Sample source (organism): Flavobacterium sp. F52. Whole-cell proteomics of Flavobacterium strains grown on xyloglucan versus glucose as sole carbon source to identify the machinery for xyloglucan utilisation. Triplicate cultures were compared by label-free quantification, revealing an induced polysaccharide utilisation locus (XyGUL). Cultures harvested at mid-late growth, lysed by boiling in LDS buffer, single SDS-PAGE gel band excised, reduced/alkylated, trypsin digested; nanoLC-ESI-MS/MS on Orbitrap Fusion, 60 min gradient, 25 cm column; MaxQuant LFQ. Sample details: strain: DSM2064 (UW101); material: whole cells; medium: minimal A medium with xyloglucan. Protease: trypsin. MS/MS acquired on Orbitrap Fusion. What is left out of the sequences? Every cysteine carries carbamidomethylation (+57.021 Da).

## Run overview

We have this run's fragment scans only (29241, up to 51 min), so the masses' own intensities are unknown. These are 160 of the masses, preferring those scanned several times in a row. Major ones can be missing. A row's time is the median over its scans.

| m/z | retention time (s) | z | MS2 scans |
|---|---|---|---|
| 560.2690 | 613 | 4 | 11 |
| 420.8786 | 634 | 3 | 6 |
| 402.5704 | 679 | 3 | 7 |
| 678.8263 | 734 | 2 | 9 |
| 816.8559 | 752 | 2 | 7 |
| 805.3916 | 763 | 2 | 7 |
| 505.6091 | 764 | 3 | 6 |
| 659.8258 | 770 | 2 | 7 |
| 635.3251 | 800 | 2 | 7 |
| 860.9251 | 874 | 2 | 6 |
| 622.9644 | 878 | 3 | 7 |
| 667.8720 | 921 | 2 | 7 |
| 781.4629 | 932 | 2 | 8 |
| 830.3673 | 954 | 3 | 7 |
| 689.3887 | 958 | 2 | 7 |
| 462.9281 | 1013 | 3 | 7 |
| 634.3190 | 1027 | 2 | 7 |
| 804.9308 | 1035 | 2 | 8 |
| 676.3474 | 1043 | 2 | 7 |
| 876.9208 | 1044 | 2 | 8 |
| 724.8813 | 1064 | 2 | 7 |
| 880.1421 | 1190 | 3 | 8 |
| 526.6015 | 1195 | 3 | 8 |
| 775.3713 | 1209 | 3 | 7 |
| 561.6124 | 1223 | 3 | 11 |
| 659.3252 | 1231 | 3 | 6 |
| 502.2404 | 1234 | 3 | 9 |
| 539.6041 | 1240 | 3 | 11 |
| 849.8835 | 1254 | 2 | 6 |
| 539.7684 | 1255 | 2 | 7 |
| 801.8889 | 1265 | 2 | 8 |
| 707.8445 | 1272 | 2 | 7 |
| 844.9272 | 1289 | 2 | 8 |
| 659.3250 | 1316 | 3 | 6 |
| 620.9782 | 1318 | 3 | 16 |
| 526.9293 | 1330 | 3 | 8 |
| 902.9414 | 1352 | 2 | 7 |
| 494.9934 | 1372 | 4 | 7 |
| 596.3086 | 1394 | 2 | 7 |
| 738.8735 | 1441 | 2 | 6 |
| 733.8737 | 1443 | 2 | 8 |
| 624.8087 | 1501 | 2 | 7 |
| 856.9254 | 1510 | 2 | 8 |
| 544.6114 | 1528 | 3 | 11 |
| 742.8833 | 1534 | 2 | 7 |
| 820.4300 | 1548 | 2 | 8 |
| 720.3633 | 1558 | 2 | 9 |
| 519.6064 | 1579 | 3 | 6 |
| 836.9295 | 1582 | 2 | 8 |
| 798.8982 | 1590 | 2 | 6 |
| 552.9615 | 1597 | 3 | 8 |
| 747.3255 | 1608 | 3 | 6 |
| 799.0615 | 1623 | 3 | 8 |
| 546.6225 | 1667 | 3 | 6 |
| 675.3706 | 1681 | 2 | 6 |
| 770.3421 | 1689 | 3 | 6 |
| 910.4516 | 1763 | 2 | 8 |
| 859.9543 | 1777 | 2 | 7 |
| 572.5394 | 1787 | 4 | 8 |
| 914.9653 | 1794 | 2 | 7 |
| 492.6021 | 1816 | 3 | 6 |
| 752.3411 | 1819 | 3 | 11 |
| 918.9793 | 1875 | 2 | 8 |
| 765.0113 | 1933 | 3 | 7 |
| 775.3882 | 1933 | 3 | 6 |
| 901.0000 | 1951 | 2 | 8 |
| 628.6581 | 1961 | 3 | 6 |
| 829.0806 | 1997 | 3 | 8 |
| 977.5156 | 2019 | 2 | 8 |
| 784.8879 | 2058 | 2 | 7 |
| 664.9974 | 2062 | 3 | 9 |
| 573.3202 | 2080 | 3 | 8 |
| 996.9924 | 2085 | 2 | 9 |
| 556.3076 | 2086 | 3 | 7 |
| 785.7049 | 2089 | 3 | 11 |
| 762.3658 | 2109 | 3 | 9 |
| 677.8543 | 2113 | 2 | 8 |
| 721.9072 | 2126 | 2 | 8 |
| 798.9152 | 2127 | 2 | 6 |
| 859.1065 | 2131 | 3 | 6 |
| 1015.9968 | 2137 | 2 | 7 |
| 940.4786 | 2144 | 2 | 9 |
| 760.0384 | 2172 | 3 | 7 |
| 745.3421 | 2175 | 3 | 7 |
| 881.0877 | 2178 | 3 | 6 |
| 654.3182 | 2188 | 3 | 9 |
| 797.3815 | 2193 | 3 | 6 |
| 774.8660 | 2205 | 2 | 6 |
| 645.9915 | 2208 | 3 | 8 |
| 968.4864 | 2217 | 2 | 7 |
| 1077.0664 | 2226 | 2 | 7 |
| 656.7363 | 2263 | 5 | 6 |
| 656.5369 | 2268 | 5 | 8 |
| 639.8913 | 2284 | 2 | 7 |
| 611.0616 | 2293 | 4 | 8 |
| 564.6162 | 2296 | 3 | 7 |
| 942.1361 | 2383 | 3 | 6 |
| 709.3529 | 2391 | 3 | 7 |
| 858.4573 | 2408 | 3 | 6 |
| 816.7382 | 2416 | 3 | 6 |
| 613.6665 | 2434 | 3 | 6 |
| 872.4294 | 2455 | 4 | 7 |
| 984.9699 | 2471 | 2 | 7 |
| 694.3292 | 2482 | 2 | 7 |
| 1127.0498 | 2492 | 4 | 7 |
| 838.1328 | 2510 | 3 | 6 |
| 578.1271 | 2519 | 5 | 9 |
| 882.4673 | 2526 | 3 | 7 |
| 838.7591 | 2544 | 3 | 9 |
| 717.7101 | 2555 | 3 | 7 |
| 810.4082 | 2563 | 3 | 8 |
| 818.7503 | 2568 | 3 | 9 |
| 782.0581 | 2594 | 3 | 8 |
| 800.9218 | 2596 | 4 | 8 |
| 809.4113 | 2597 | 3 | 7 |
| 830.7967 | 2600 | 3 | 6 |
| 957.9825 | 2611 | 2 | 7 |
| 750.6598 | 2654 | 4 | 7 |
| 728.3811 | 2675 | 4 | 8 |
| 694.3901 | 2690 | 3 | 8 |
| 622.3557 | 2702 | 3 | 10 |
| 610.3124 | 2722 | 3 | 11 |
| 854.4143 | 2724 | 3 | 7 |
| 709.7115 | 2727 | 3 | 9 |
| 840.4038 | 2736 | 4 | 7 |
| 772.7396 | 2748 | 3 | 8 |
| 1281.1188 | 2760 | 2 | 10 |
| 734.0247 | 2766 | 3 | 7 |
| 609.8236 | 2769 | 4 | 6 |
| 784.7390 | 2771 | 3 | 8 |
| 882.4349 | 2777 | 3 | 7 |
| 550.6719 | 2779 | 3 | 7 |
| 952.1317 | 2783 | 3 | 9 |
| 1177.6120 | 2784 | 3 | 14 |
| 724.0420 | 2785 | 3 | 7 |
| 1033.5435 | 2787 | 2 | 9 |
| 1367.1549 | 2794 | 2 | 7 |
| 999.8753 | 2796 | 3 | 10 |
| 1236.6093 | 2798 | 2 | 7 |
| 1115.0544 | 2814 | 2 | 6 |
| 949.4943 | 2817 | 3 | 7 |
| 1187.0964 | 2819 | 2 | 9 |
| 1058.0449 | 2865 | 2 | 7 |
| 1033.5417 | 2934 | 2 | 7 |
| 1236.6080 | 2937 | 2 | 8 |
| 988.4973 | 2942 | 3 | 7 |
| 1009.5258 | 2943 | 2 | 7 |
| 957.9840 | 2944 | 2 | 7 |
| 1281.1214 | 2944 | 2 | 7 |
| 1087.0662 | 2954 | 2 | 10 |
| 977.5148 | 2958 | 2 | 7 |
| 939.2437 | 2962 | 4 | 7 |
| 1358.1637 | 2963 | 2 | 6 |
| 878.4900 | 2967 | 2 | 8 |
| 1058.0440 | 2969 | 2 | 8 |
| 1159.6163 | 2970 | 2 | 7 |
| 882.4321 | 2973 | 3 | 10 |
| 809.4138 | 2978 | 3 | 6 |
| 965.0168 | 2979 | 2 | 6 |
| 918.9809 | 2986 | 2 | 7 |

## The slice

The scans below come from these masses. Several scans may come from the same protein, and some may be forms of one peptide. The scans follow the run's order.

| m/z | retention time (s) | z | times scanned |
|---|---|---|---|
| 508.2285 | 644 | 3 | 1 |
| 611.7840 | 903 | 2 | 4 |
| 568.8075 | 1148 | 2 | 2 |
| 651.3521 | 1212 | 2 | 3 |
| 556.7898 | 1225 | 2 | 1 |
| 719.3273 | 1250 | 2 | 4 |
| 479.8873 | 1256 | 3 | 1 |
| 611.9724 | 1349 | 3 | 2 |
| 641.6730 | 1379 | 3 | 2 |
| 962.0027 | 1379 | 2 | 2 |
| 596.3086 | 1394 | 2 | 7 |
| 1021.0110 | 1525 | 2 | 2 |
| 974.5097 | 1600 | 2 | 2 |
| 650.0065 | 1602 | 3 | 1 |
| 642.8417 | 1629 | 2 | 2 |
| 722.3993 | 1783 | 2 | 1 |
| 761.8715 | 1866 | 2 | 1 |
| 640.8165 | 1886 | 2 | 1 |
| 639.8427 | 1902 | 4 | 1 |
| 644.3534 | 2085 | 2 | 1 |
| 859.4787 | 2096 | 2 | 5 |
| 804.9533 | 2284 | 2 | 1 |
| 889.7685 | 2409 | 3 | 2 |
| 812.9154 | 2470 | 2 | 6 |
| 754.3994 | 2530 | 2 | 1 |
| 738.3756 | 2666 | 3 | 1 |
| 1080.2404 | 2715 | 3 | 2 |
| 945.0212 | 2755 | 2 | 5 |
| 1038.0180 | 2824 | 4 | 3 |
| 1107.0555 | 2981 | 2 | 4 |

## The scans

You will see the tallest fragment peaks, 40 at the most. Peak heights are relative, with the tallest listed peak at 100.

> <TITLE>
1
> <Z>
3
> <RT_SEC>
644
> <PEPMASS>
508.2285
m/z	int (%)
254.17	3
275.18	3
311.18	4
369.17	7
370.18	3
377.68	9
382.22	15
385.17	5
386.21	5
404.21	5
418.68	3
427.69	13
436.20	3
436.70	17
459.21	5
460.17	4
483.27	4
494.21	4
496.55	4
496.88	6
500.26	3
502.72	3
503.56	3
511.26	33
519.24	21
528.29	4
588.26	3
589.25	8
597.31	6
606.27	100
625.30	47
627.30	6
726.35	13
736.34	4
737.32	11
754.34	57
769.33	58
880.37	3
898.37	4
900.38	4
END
Annotation: y5 at 606.27, y6 at 769.33, b7 at 754.34, b6 at 625.30, b5 at 511.26, y4 at 519.24, b4 at 382.22, a7 at 726.35, b7-NH3 at 737.32, b7 2+ at 377.68, y5-NH3 at 589.25, b7-NH3 2+ at 369.17, a6 at 597.31, b8 2+ at 459.21, y3-H2O at 386.21, y6 2+ at 385.17, y3 at 404.21, b8-NH3 at 900.38, b7-H2O at 736.34, SDEQ internal at 460.17, b3 at 311.18, b9-NH3 2+ at 494.21, y7 at 898.37, a5 at 483.27, b9 2+ at 502.72, b2 at 254.17, y7-H2O at 880.37, y5-H2O at 588.26, y2 at 275.18
Ranking: {"RPGAENEYSDEQK": 0.99}

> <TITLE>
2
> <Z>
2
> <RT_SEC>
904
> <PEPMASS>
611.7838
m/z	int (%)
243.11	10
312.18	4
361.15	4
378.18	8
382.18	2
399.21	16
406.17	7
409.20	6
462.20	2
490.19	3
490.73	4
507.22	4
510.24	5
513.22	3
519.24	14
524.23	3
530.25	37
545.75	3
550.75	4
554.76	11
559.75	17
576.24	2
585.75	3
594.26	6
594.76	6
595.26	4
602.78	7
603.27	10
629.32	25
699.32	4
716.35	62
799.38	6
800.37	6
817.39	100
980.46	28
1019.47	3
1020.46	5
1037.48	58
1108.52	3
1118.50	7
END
Annotation: y7 at 817.39, y6 at 716.35, y9 at 1037.48, y4 at 530.25, y8 at 980.46, y5 at 629.32, y3 at 399.21, y9 2+ at 519.24, y10 2+ at 554.76, b3 at 243.11, p-NH3 2+ at 603.27, a4 at 378.18, b4 at 406.17, p-H2O 2+ at 602.78, y7-NH3 at 800.37, y7 2+ at 409.20, y7-H2O at 799.38, y9-H2O 2+ at 510.24, y9-NH3 at 1020.46, y8 2+ at 490.73, b5 at 507.22, y6-NH3 at 699.32, y2 at 312.18, y9-H2O at 1019.47, b5-NH3 at 490.19, y10 at 1108.52, y4-NH3 at 513.22, y10-H2O 2+ at 545.75, y3-NH3 at 382.18, b6-H2O at 576.24
Ranking: {"NAGYTSVMSHR": 0.99}

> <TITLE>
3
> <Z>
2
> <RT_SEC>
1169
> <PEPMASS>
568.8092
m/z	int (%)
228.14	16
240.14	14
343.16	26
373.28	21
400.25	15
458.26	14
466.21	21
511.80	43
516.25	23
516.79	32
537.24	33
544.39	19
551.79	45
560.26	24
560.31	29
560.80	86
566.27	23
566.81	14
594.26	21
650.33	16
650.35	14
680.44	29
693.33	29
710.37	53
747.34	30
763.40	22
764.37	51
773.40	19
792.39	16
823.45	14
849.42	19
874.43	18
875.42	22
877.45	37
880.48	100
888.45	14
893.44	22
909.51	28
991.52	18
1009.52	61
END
Annotation: no ion series assigned
Ranking: no peptide assigned
Some peaks fit a peptide that may have been co-isolated: KEGLSFETVK/2 at m/z 569.31, with y6 at 710.37, y7 at 823.45, y8 at 880.48, b9 at 991.52, y9 at 1009.52

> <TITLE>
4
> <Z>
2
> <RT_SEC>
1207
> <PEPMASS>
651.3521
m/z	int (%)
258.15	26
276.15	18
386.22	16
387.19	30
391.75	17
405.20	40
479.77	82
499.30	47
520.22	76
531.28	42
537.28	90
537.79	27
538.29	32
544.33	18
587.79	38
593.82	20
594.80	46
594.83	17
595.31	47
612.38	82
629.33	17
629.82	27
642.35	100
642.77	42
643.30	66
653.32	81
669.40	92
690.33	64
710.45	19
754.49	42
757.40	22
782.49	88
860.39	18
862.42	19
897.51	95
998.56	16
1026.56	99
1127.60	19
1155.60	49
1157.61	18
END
Annotation: p-H2O 2+ at 642.35, b10 at 1026.56, b9 at 897.51, b7 at 669.40, b8 at 782.49, b6 at 612.38, y4 at 520.22, y6 at 690.33, b11 at 1155.60, b5 at 499.30, a8 at 754.49, y3 at 405.20, y10 2+ M+1 at 538.29, y3-H2O at 387.19, y10 2+ at 537.79, y2-H2O at 258.15, y11-H2O at 1127.60, y2 at 276.15, b8 2+ at 391.75, a10 at 998.56, b4 at 386.22
Ranking: {"RAASIIGIDEEK": 0.99}

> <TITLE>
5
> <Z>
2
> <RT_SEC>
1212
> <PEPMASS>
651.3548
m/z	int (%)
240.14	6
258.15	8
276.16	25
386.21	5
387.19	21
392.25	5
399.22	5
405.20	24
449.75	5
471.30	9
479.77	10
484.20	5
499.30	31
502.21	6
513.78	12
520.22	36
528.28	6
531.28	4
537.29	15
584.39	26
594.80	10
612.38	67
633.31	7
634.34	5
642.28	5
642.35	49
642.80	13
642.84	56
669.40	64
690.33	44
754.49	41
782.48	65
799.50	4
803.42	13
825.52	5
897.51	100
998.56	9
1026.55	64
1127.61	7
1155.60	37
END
The same precursor as scan 4 and at about the same time. The peaks in common include scan 4's b8, b9, b10, b11, y2, y3, y4 and y6.
Annotation: b9 at 897.51, b6 at 612.38, b8 at 782.48, b10 at 1026.55, b7 at 669.40, p-NH3 2+ at 642.84, p-H2O 2+ at 642.35, y6 at 690.33, a8 at 754.49, b11 at 1155.60, y4 at 520.22, b5 at 499.30, a6 at 584.39, y2 at 276.16, y3 at 405.20, y3-H2O at 387.19, y7 at 803.42, b10 2+ at 513.78, a10 at 998.56, a5 at 471.30, y2-H2O at 258.15, y11-H2O at 1127.61, y5 at 633.31, y4-H2O at 502.21, IGID internal at 399.22, b4 at 386.21, y8-H2O 2+ at 449.75
Ranking: {"RAASIIGIDEEK": 0.99}

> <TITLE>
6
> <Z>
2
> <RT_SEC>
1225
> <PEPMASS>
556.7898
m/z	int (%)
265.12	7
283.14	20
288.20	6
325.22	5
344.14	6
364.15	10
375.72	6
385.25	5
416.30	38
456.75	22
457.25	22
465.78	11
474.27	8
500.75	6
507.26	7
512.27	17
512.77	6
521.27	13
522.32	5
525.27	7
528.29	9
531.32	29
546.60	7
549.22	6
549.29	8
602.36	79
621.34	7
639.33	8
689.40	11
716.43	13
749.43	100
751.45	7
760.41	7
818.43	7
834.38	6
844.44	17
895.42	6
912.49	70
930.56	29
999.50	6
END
Annotation: y6 at 749.43, y5 at 602.36, y7 at 912.49, y3 at 416.30, y4 at 531.32, y7 2+ M+1 at 457.25, y7 2+ at 456.75, y8-H2O 2+ at 512.27, y8 2+ at 521.27, b3 at 364.15
Ranking: {"AEYFADIRK": 0.99}

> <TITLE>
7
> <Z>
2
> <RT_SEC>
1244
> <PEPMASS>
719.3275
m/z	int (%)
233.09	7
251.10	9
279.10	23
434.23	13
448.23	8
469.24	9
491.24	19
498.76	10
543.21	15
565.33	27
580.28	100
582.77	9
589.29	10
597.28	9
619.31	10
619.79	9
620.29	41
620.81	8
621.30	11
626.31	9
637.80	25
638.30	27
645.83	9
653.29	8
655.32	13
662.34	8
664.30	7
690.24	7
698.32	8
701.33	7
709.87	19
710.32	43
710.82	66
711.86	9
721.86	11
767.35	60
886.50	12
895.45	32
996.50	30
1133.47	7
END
Annotation: y10 2+ at 580.28, p-H2O 2+ M+1 at 710.82, y7 at 767.35, p-H2O 2+ at 710.32, y6 at 620.29, y8 at 895.45, y9 at 996.50, y11 2+ M+1 at 638.30, y11 2+ at 637.80, b2 at 279.10, y5 at 491.24, b4 at 543.21, y9 2+ at 498.76, a2 at 251.10, y8 2+ at 448.23, b5-H2O at 653.29, b9 at 1133.47
Ranking: {"YDYTKFEGETGK": 0.99}

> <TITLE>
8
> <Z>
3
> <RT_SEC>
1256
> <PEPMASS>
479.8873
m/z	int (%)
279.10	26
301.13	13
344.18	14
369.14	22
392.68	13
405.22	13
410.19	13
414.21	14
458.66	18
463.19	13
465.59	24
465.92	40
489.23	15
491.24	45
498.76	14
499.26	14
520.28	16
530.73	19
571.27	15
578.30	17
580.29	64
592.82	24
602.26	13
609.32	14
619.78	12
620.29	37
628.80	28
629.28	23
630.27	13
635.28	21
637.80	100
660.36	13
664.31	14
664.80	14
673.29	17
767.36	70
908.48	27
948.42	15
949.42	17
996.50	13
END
The same neutral mass as scan 7, at another charge and at about the same time. Recurring here: scan 7's b2, y5, y6, y7, y9, y9 2+, y10 2+ and y11 2+.
Annotation: y11 2+ at 637.80, y7 at 767.36, y10 2+ at 580.29, y5 at 491.24, y6 at 620.29, y11-H2O 2+ at 628.80, b2 at 279.10, y11-NH3 2+ at 629.28, y10-H2O 2+ at 571.27, y9 2+ at 498.76, y9 2+ M+1 at 499.26, y9 at 996.50
Ranking: {"YDYTKFEGETGK": 0.99}

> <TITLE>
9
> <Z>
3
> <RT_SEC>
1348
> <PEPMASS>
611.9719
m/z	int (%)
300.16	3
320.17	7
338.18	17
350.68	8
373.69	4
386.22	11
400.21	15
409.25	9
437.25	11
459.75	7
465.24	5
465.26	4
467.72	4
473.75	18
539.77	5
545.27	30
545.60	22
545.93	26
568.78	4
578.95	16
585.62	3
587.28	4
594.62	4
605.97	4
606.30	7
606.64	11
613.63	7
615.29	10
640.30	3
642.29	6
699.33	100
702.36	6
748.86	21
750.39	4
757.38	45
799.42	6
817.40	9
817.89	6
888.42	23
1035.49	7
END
Annotation: y13 2+ at 699.33, y7 at 757.38, y15 3+ at 545.27, y8 at 888.42, y14 2+ at 748.86, b9 2+ at 473.75, b3 at 338.18, y16 3+ at 578.95, b8 2+ at 400.21, b4 at 437.25, p-NH3 3+ M+1 at 606.64, y11 2+ at 615.29, y15 2+ at 817.40, a4 at 409.25, y6 2+ at 350.68, y9 at 1035.49, p-NH3 3+ at 606.30, b3-H2O at 320.17, b8 at 799.42, y12-NH3 2+ at 642.29, p-H2O 3+ at 605.97
Ranking: {"VTHVPAGHFMGPEGIER": 0.99}

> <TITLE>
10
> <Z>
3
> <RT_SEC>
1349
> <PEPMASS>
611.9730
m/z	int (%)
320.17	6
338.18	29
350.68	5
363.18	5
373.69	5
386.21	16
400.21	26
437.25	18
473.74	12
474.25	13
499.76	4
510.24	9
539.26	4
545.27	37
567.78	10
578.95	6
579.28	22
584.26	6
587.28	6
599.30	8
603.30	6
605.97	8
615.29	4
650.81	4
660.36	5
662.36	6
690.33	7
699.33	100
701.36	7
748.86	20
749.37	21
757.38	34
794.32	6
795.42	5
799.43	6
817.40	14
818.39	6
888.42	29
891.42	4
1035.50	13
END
Same precursor as scan 9 and at about the same time. The peaks in common include that scan's y8, y9, y11 2+, y13 2+, y14 2+, y15 2+, y15 3+ and y16 3+.
Annotation: y13 2+ at 699.33, y15 3+ at 545.27, y7 at 757.38, y8 at 888.42, b3 at 338.18, b8 2+ at 400.21, y14 2+ M+1 at 749.37, y14 2+ at 748.86, b4 at 437.25, y15 2+ at 817.40, b9 2+ M+1 at 474.25, y9 at 1035.50, b9 2+ at 473.74, b11 2+ at 567.78, PAGHF internal at 510.24, p-H2O 3+ at 605.97, y13-H2O 2+ at 690.33, y5 at 603.30, b8 at 799.43, b7 at 662.36, b3-H2O at 320.17, y16 3+ at 578.95, y6 2+ at 350.68, PAGH internal at 363.18, b10 2+ at 539.26, y11 2+ at 615.29, y12 2+ at 650.81
Ranking: {"VTHVPAGHFMGPEGIER": 0.99}

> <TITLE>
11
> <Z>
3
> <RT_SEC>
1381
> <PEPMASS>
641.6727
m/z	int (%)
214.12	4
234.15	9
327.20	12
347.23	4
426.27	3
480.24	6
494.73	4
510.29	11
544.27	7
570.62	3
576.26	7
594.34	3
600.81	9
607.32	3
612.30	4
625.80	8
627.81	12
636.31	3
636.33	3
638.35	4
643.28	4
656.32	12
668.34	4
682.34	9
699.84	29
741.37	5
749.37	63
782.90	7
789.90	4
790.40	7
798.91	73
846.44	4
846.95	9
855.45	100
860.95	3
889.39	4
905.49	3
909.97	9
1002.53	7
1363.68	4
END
Annotation: y15 2+ at 855.45, y14 2+ at 798.91, y13 2+ at 749.37, y12 2+ at 699.84, b3 at 327.20, y10 2+ at 627.81, y11 2+ at 656.32, y4 at 510.29, y2 at 234.15, y8 at 1002.53, y14-NH3 2+ at 790.40, y14-H2O 2+ at 789.90, y3 at 347.23, b2 at 214.12, y15-H2O 2+ at 846.44, y5 at 638.35, b4 at 426.27
Ranking: {"NVIVVSGHDHNLQYISK": 0.99}

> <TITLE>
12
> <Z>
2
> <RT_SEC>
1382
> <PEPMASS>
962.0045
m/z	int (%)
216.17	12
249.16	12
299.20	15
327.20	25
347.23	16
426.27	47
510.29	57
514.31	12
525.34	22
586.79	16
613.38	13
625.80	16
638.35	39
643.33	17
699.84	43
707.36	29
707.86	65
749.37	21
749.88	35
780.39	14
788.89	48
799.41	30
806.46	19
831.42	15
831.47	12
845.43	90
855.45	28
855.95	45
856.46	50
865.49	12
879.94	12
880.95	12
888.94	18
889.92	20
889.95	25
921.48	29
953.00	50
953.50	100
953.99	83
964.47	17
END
Same neutral mass as scan 11, at another charge and at about the same time. Shared peaks include that scan's b3, b4, y3, y4, y5, y12 2+, y13 2+ and y15 2+.
Annotation: p-NH3 2+ at 953.50, b15 2+ at 845.43, y4 at 510.29, p-H2O 2+ at 953.00, b14 2+ at 788.89, b4 at 426.27, y15 2+ M+1 at 855.95, y12 2+ at 699.84, y5 at 638.35, y13 2+ M+1 at 749.88, b13 2+ at 707.36, b9 at 921.48, y15 2+ at 855.45, b3 at 327.20, b5 at 525.34, y13 2+ at 749.37, b8 at 806.46, b16 2+ at 888.94, b12 2+ at 643.33, y3 at 347.23, b11 2+ at 586.79, a3 at 299.20, b14-NH3 2+ at 780.39, y7 at 865.49, b16-H2O 2+ at 879.94
Ranking: {"NVIVVSGHDHNLQYISK": 0.99}

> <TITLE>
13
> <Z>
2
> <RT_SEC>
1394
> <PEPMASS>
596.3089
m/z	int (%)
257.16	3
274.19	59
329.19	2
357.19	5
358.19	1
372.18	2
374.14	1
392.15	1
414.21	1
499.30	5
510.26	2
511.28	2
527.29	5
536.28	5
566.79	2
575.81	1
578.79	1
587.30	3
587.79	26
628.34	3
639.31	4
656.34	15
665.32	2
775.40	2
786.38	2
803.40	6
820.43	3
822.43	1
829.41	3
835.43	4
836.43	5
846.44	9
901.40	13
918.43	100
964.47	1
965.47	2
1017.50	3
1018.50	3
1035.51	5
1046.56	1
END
Annotation: b8 at 918.43, y2 at 274.19, p-NH3 2+ at 587.79, b6 at 656.34, b8-NH3 at 901.40, b7 at 803.40, y4 at 536.28, b5 at 527.29, y9 at 1035.51, a5 at 499.30, y7 M+1 at 836.43, y7 at 835.43, b6-NH3 at 639.31, p-H2O 2+ at 587.30, a6 at 628.34, b9 M+1 at 1018.50, y2-NH3 at 257.16, b9 at 1017.50, y3-NH3 at 372.18, a7 at 775.40, y5 at 665.32, a3 at 329.19, b7-NH3 at 786.38, b5-NH3 at 510.26, b4 at 414.21, EFD internal at 392.15, y8 at 964.47, EFD-H2O internal at 374.14
Ranking: {"RAEGIEFDVR": 0.99}

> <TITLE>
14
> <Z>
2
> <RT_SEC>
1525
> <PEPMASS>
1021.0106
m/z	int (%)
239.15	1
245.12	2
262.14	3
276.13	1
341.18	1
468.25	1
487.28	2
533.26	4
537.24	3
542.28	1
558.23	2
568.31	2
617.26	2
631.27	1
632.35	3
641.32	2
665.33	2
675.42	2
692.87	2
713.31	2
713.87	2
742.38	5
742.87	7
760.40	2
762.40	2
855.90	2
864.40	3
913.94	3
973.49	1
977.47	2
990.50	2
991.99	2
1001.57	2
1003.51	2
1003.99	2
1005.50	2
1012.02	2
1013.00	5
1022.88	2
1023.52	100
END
Annotation: y13 2+ M+1 at 742.87, y13 2+ at 742.38, y4 at 533.26, y15 2+ at 864.40, y5 at 632.35, y2 at 262.14, y16 2+ at 913.94, y15-NH3 2+ at 855.90, y6 at 760.40, y12 2+ at 713.87, y2-NH3 at 245.12, p-H2O 2+ at 1012.02, y8 at 973.49
Ranking: {"LTVEDGNPEINVQVDRDK": 0.99}

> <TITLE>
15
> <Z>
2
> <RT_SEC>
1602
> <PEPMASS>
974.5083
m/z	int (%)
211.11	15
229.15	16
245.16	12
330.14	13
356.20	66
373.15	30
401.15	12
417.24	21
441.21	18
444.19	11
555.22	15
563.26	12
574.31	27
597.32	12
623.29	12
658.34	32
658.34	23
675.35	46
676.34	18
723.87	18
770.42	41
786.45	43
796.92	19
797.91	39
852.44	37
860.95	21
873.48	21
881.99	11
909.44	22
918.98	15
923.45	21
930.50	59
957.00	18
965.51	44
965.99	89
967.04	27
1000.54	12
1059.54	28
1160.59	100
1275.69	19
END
Annotation: y11 at 1160.59, p-NH3 2+ at 965.99, b3 at 356.20, y9 at 930.50, b6 at 675.35, p-H2O 2+ at 965.51, y7 at 786.45, b7-H2O at 770.42, y16-NH3 2+ at 852.44, y10 at 1059.54, y8 at 873.48, y3 at 417.24, y16 2+ at 860.95, y15 2+ at 796.92, b2-NH3 at 211.11
Ranking: {"LNQFATITEGSGPSKLER": 0.99}

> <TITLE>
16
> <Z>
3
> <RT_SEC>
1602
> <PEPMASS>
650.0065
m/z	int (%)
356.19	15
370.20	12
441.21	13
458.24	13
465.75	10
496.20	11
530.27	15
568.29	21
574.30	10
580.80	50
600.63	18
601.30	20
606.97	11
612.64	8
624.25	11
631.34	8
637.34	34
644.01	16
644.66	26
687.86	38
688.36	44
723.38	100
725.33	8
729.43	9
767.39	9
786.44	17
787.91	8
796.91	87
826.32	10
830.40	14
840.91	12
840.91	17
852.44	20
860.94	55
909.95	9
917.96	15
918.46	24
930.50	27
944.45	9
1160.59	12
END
Same neutral mass as scan 15, in a different charge state and at about the same time. Shared peaks include scan 15's b3, y7, y9, y11, y15 2+ and y16 2+.
Annotation: y14 2+ at 723.38, y15 2+ at 796.91, y16 2+ at 860.94, y11 2+ at 580.80, y13 2+ M+1 at 688.36, y13 2+ at 687.86, y12 2+ at 637.34, y9 at 930.50, y17 2+ M+1 at 918.46, y16-NH3 2+ at 852.44, y7 at 786.44, p-H2O 3+ at 644.01, y17 2+ at 917.96, y10 2+ at 530.27, b3 at 356.19, y11 at 1160.59, y9 2+ at 465.75, y6 at 729.43, y15-H2O 2+ at 787.91
Ranking: {"LNQFATITEGSGPSKLER": 0.99}

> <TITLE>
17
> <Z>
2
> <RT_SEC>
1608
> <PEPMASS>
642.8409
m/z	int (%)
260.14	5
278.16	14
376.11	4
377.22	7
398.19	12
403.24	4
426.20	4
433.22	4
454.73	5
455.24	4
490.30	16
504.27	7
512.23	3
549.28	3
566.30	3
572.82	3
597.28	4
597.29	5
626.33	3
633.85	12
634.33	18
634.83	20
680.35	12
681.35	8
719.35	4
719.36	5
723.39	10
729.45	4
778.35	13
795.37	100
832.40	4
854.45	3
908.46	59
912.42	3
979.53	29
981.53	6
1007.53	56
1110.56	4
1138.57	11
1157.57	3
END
Annotation: b6 at 795.37, b7 at 908.46, b8 at 1007.53, a8 at 979.53, p-NH3 2+ M+1 at 634.83, p-NH3 2+ at 634.33, y4 at 490.30, y2 at 278.16, b6-NH3 at 778.35, b5 at 680.35, b6 2+ at 398.19, b9 at 1138.57, y3 at 377.22, b8 2+ at 504.27, b7 2+ at 454.73, y6 at 719.36, y2-H2O at 260.14, b3 at 403.24, y9-H2O at 1110.56, b4-NH3 at 549.28, b4 at 566.30
Ranking: {"RVFYNDLVMK": 0.99}

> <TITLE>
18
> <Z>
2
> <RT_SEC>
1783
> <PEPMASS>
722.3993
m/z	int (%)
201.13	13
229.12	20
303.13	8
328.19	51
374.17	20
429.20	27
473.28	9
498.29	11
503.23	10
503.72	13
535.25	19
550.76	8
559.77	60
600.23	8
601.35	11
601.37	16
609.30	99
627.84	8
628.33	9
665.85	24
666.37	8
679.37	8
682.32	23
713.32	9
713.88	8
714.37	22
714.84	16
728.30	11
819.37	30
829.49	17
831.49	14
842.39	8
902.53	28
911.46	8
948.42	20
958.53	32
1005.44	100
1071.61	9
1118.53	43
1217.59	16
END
Annotation: y8 at 902.53, b4 at 429.20, y12 2+ at 665.85, y7 at 831.49, y11 2+ at 601.35, p-NH3 2+ at 713.88
Ranking: {"IEDAIASLENIKK": 0.90}
Apparently also in the isolation window: DIVLGEHFEQMK/2 at m/z 723.35, with b2 at 229.12, b3 at 328.19, b5 at 498.29, y4 at 535.25, y5 at 682.32, y6 at 819.37, b8 at 911.46, y7 at 948.42, y8 at 1005.44, y9 at 1118.53, y10 at 1217.59

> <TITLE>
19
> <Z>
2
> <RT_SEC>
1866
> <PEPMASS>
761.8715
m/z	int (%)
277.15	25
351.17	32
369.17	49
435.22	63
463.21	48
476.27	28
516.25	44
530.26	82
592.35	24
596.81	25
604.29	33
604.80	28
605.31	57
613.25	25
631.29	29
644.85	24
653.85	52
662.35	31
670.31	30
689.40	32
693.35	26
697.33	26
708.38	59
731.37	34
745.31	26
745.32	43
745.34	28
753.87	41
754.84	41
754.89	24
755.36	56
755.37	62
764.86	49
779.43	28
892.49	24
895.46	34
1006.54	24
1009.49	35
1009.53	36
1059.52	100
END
Annotation: no ion series assigned
Ranking: unknown

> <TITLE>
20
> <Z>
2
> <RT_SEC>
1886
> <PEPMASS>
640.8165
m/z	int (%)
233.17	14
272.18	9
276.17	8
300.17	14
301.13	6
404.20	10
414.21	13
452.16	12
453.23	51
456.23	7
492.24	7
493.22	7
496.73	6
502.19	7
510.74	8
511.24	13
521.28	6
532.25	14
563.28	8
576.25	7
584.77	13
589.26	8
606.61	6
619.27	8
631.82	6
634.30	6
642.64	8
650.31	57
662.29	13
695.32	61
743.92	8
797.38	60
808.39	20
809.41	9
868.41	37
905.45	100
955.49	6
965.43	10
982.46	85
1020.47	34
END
Annotation: y7 at 905.45, y5 at 695.32, y7 2+ at 453.23, y8 at 1020.47, y6 at 808.39, y4 at 532.25, PIYQC internal at 662.29, YQC internal at 452.16, y3 at 404.20, y8 2+ at 510.74, p-H2O 2+ at 631.82
Ranking: {"LFDPIYQCPK": 0.99}

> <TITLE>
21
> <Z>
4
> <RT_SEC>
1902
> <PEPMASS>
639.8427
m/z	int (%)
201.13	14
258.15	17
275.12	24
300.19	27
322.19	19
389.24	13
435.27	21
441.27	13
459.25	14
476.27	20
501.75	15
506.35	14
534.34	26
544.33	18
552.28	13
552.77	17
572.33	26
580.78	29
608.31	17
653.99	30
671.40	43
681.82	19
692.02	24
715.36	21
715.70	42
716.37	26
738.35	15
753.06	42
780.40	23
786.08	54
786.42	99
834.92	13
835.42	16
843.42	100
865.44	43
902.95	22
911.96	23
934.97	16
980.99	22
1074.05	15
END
Annotation: y16 2+ at 843.42, y22 3+ M+1 at 786.42, y22 3+ at 786.08, y8 at 865.44, y21 3+ at 753.06, y20 3+ M+1 at 715.70, y18 3+ at 653.99, y11 2+ at 580.78, b3 at 300.19, HH internal at 275.12, y17 2+ at 911.96, y17-H2O 2+ at 902.95, y20 3+ at 715.36, y4 at 476.27, y13 2+ at 681.82, y17 3+ at 608.31, y2-H2O at 258.15, y10 2+ M+1 at 552.77, y16-NH3 2+ M+1 at 835.42, y9 2+ at 501.75, y14 2+ at 738.35, y4-NH3 at 459.25, y3 at 389.24, y16-NH3 2+ at 834.92, y10 2+ at 552.28
Ranking: {"TVVLAIHHPLLSN[Deamidated]GTHGGQFSLEK": 0.98}

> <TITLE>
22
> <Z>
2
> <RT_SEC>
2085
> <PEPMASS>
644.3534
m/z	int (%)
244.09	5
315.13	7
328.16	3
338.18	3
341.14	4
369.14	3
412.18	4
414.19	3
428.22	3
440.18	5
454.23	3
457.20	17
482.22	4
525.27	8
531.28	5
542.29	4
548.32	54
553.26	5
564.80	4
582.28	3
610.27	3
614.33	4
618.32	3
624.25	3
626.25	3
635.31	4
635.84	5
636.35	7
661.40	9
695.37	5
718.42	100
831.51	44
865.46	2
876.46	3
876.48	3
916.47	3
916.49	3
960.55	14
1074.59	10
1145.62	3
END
Annotation: y6 at 718.42, y4 at 548.32, y7 at 831.51, b5 at 457.20, y8 at 960.55, y9 at 1074.59, y5 at 661.40, ANE internal at 315.13, b6-NH3 at 553.26, p-NH3 2+ at 635.84, NE internal at 244.09, b5-NH3 at 440.18, y10-NH3 2+ at 564.80, y2 at 338.18, b4 at 328.16, NELG internal at 414.19, y10 at 1145.62
Ranking: {"AAANELGLPLYR": 0.99}

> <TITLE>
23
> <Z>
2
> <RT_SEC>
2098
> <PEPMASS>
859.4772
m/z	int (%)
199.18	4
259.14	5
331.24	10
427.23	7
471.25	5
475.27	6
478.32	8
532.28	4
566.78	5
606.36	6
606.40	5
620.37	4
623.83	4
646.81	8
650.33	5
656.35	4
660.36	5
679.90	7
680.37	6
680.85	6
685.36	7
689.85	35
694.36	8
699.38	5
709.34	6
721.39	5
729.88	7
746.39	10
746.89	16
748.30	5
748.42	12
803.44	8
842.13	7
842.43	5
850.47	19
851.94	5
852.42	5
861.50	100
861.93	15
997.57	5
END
Annotation: y11 2+ at 689.85, p-H2O 2+ at 850.47, y12 2+ M+1 at 746.89, y12 2+ at 746.39, y3 at 331.24, b11 2+ at 694.36, b11-H2O 2+ at 685.36, y11-H2O 2+ at 680.85, b5 at 606.36, y5 at 606.40, b6 at 721.39, y8 at 997.57
Ranking: {"LLIHEDIYDKFIAK": 0.90}

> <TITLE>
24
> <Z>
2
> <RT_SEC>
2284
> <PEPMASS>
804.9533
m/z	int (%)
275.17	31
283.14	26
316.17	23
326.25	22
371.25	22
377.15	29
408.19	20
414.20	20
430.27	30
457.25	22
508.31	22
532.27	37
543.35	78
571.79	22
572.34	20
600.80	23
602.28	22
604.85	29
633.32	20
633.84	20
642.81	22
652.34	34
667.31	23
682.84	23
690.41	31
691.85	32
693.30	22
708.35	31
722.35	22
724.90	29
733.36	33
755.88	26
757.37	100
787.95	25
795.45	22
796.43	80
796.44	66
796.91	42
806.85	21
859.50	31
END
Annotation: b5 at 543.35, p-NH3 2+ at 796.44, b6 at 690.41, b4 at 430.27
Ranking: {"KSTLLFLGDNIYPK": 0.60, "other": 0.40}

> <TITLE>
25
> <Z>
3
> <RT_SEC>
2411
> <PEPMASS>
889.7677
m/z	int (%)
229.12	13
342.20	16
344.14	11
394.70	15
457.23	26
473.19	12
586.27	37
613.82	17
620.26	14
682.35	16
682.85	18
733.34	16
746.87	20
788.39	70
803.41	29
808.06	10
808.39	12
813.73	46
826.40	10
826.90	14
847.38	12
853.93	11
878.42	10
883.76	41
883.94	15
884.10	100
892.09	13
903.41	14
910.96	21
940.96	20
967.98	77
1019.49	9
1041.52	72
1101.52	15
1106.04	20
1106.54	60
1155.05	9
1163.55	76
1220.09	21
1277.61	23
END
Annotation: p-NH3 3+ at 884.10, y17 2+ at 967.98, y20 2+ at 1163.55, y18 2+ at 1041.52, y7 at 788.39, y21 3+ at 813.73, p-H2O 3+ at 883.76, b5 at 586.27, y14 2+ at 803.41, b4 at 457.23, y22 2+ at 1277.61, y21 2+ at 1220.09, y16 2+ at 910.96, y19 2+ at 1106.04, y13 2+ at 746.87, y12 2+ M+1 at 682.85, y11 2+ at 613.82, b6 at 733.34, b3 at 342.20, y12 2+ at 682.35, y7 2+ at 394.70, b14 2+ M+1 at 826.90, y8 at 903.41, b2 at 229.12, b7 at 847.38, DIDE internal at 473.19, y15 2+ at 853.93, DID internal at 344.14, b14 2+ at 826.40, y20-NH3 2+ at 1155.05
Ranking: {"IDIDEFNNTIEHPILDPSVTDNR": 0.99}

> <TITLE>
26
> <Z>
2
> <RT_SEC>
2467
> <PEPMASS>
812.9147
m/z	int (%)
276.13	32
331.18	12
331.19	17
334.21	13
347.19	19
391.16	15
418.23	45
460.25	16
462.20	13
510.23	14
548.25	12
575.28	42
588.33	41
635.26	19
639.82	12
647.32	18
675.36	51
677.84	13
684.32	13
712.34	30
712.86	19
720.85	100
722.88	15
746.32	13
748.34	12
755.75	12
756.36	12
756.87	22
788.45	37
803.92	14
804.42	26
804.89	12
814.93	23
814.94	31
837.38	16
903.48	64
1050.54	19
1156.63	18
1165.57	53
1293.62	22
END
Annotation: y13 2+ at 720.85, y9 at 903.48, y11 at 1165.57, y7 at 675.36, y4 at 418.23, b5 at 575.28, y6 at 588.33, y8 at 788.45, FQ internal at 276.13, y13-NH3 2+ at 712.34, y12 at 1293.62, y14 2+ M+1 at 756.87, y3 at 347.19, y10 at 1050.54, y12 2+ at 647.32, b4 at 460.25, b7 at 837.38, FQD internal at 391.16, AFQD internal at 462.20, y14 2+ at 756.36
Ranking: {"IAFQDFDLSGIAAEK": 0.99}

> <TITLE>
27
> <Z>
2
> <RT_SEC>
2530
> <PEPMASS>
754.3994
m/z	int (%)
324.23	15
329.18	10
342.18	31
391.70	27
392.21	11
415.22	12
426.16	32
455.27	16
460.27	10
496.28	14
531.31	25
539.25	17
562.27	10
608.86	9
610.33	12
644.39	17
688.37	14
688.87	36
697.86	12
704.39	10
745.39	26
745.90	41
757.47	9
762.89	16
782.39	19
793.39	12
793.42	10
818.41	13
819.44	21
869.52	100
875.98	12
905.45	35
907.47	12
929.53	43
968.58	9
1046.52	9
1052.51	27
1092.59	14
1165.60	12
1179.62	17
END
Annotation: y9 at 929.53, p-NH3 2+ at 745.90, p-H2O 2+ at 745.39, y5 at 531.31, y11 at 1179.62, y6 at 644.39, y10 at 1092.59, y13 2+ at 697.86, y4 at 460.27, b3 at 329.18, y7 at 757.47
Ranking: {"INTSYGDILAELAK": 0.99}
Apparently also in the isolation window: MPLLFSDGMVLQR/2 at m/z 753.90, with b3 at 342.18, b4 at 455.27, y7 at 818.41, y8 at 905.45, y9 at 1052.51, y10 at 1165.60

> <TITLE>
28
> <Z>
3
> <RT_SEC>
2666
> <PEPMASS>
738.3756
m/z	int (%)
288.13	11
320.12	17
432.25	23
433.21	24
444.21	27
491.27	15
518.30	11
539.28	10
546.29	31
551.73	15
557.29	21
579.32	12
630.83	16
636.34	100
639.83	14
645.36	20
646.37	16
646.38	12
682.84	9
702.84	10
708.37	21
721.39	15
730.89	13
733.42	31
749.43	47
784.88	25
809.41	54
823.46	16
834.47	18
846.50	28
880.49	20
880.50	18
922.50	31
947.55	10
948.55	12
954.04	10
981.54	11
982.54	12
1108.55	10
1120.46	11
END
Annotation: y5 at 636.34, y6 at 749.43, b5 at 546.29, y15 2+ at 784.88, b4 at 433.21, b6 at 645.36, b3 at 320.12, a5 at 518.30, y14-NH3 2+ at 702.84, y10 at 1108.55, y13 2+ at 682.84
Ranking: {"GFDLLVFGQGAGGNMIYQGLR": 0.90}
Apparently also in the isolation window: GTFFINDKLNITLSTLGSIR/3 at m/z 737.41, with y4 at 432.25, y6 at 646.38, y7 at 733.42, y8 at 846.50, y9 at 947.55

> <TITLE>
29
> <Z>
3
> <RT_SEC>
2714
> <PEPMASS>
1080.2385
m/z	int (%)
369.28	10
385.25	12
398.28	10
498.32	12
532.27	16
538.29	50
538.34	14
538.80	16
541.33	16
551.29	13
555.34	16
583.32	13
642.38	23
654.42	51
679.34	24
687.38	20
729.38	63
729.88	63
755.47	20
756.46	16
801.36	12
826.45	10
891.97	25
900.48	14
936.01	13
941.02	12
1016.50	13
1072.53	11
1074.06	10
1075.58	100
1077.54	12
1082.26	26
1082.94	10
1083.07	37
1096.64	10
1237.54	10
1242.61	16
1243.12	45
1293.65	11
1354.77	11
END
Annotation: y9 at 1075.58, y13 2+ M+1 at 729.88, y13 2+ at 729.38, b7 at 654.42, y9 2+ at 538.29, y22 2+ M+1 at 1243.12, y5 at 679.34, b8 at 755.47, b6 at 555.34, y4 at 532.27, y22 2+ at 1242.61, PIMIQ internal at 583.32, b11 at 1096.64
Ranking: {"AVIISAVTPIMIQNESNPEGVPLSVFDEIR": 0.60, "other": 0.40}

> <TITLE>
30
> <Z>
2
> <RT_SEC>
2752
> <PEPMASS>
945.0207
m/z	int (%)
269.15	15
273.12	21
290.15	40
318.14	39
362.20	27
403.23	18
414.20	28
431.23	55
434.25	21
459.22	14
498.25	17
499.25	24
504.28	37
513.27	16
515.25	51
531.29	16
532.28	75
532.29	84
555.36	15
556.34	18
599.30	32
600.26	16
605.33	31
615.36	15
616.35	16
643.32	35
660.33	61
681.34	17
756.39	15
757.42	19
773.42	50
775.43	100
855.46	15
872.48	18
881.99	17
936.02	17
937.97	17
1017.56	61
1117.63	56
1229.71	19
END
Annotation: no ion series assigned
Ranking: unidentified

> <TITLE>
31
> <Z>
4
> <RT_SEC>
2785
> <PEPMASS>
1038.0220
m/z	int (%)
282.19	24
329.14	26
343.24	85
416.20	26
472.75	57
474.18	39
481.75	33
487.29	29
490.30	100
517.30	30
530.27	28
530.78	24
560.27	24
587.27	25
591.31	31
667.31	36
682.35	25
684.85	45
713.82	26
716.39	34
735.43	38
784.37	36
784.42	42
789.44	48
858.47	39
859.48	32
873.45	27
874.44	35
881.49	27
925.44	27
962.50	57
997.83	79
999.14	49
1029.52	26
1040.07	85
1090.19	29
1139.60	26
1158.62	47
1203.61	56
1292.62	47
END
Annotation: y4 at 490.30, y3 at 343.24, y27 3+ at 997.83, b10 at 962.50, b12 at 1158.62, PMMN internal at 474.18, y7 at 881.49, PMMNI internal at 587.27
Ranking: {"YVGGVSANTLPVPMMNIINGGSHSDAPIAFQEFMIFPVK": 0.60, "other": 0.40}

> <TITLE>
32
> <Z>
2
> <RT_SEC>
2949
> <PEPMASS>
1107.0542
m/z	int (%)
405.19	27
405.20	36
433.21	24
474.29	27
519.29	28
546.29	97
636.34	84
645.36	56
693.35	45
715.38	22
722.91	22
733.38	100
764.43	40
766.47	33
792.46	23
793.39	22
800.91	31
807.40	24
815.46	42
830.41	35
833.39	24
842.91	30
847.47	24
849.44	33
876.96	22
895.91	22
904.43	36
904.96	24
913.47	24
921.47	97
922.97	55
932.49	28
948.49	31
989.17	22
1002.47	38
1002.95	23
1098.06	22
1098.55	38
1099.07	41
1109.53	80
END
Same neutral mass as scan 28, in a different charge state, but 5 min later. Shared peaks include scan 28's b4, b5, b6 and y5.
Annotation: b5 at 546.29, y5 at 636.34, b6 at 645.36, p-NH3 2+ at 1098.55, b8 at 849.44, b4 at 433.21, p-H2O 2+ at 1098.06
Ranking: {"GFDLLVFGQGAGGNMIYQGLR": 0.90}

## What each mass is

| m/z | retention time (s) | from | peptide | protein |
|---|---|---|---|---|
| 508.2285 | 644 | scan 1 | RPGAENEYSDEQK | - |
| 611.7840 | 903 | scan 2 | NAGYTSVMSHR | eno |
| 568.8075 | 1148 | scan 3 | unassigned | - |
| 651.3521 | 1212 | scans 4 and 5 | RAASIIGIDEEK | - |
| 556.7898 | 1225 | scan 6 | AEYFADIRK | - |
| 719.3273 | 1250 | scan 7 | YDYTKFEGETGK | eno |
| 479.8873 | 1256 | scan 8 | YDYTKFEGETGK | eno |
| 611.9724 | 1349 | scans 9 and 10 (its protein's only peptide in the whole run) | VTHVPAGHFMGPEGIER | 4-O-beta-D-mannosyl-D-glucose phosphorylase (A0A444W469) (rests on one peptide) |
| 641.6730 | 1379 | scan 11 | NVIVVSGHDHNLQYISK | Calcineurin-like phosphoesterase (A0ABY0LV87) |
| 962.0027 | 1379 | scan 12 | NVIVVSGHDHNLQYISK | Calcineurin-like phosphoesterase (A0ABY0LV87) |
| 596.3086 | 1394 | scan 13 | RAEGIEFDVR | - |
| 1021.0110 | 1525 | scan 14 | LTVEDGNPEINVQVDRDK | Acriflavin resistance protein (A0A444W2T2) |
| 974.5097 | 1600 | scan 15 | LNQFATITEGSGPSKLER | Acriflavin resistance protein (A0A444W2T2) |
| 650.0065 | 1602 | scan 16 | LNQFATITEGSGPSKLER | Acriflavin resistance protein (A0A444W2T2) |
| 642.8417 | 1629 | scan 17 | RVFYNDLVMK | - |
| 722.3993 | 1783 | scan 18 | IEDAIASLENIKK | Acriflavin resistance protein (A0A444W2T2) |
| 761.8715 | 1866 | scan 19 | unassigned | - |
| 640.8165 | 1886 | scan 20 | LFDPIYQCPK | - |
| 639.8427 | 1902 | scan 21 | TVVLAIHHPLLSN[Deamidated]GTHGGQFSLEK | Calcineurin-like phosphoesterase (A0ABY0LV87) |
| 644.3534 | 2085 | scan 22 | AAANELGLPLYR | eno |
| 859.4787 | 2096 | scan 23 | LLIHEDIYDKFIAK | - |
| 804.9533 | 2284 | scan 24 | KSTLLFLGDNIYPK (uncertain) | Calcineurin-like phosphoesterase (A0ABY0LV87), if the peptide is right |
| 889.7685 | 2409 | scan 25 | IDIDEFNNTIEHPILDPSVTDNR | - |
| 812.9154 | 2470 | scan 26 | IAFQDFDLSGIAAEK | - |
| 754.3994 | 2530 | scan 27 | INTSYGDILAELAK | murB |
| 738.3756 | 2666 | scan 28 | GFDLLVFGQGAGGNMIYQGLR | - |
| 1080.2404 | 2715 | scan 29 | AVIISAVTPIMIQNESNPEGVPLSVFDEIR (uncertain) | - |
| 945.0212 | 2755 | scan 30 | unassigned | - |
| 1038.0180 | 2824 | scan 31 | YVGGVSANTLPVPMMNIINGGSHSDAPIAFQEFMIFPVK (uncertain) | eno, if the peptide is right |
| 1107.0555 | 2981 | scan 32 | GFDLLVFGQGAGGNMIYQGLR | - |

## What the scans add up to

- Scans 2, 7, 8 and 22: 3 peptides of Enolase (eno, A0A1G5J9T9, Flavobacterium anhuiense). These scans cover residues 120-131, 254-265 and 360-370 of its 430 residues. Scan 31 may belong here too.
- Scans 11, 12 and 21: 2 peptides of Calcineurin-like phosphoesterase (SAMN02927916_2954, A0ABY0LV87, Flavobacterium anhuiense). These scans cover residues 231-254 and 307-323 of its 1243 residues. Scan 24 may belong here too.
- Scans 14, 15, 16 and 18: 3 peptides of Acriflavin resistance protein (NU08_0840, A0A444W2T2, Flavobacterium anhuiense). These scans cover residues 67-79, 708-725 and 791-808 of its 1058 residues.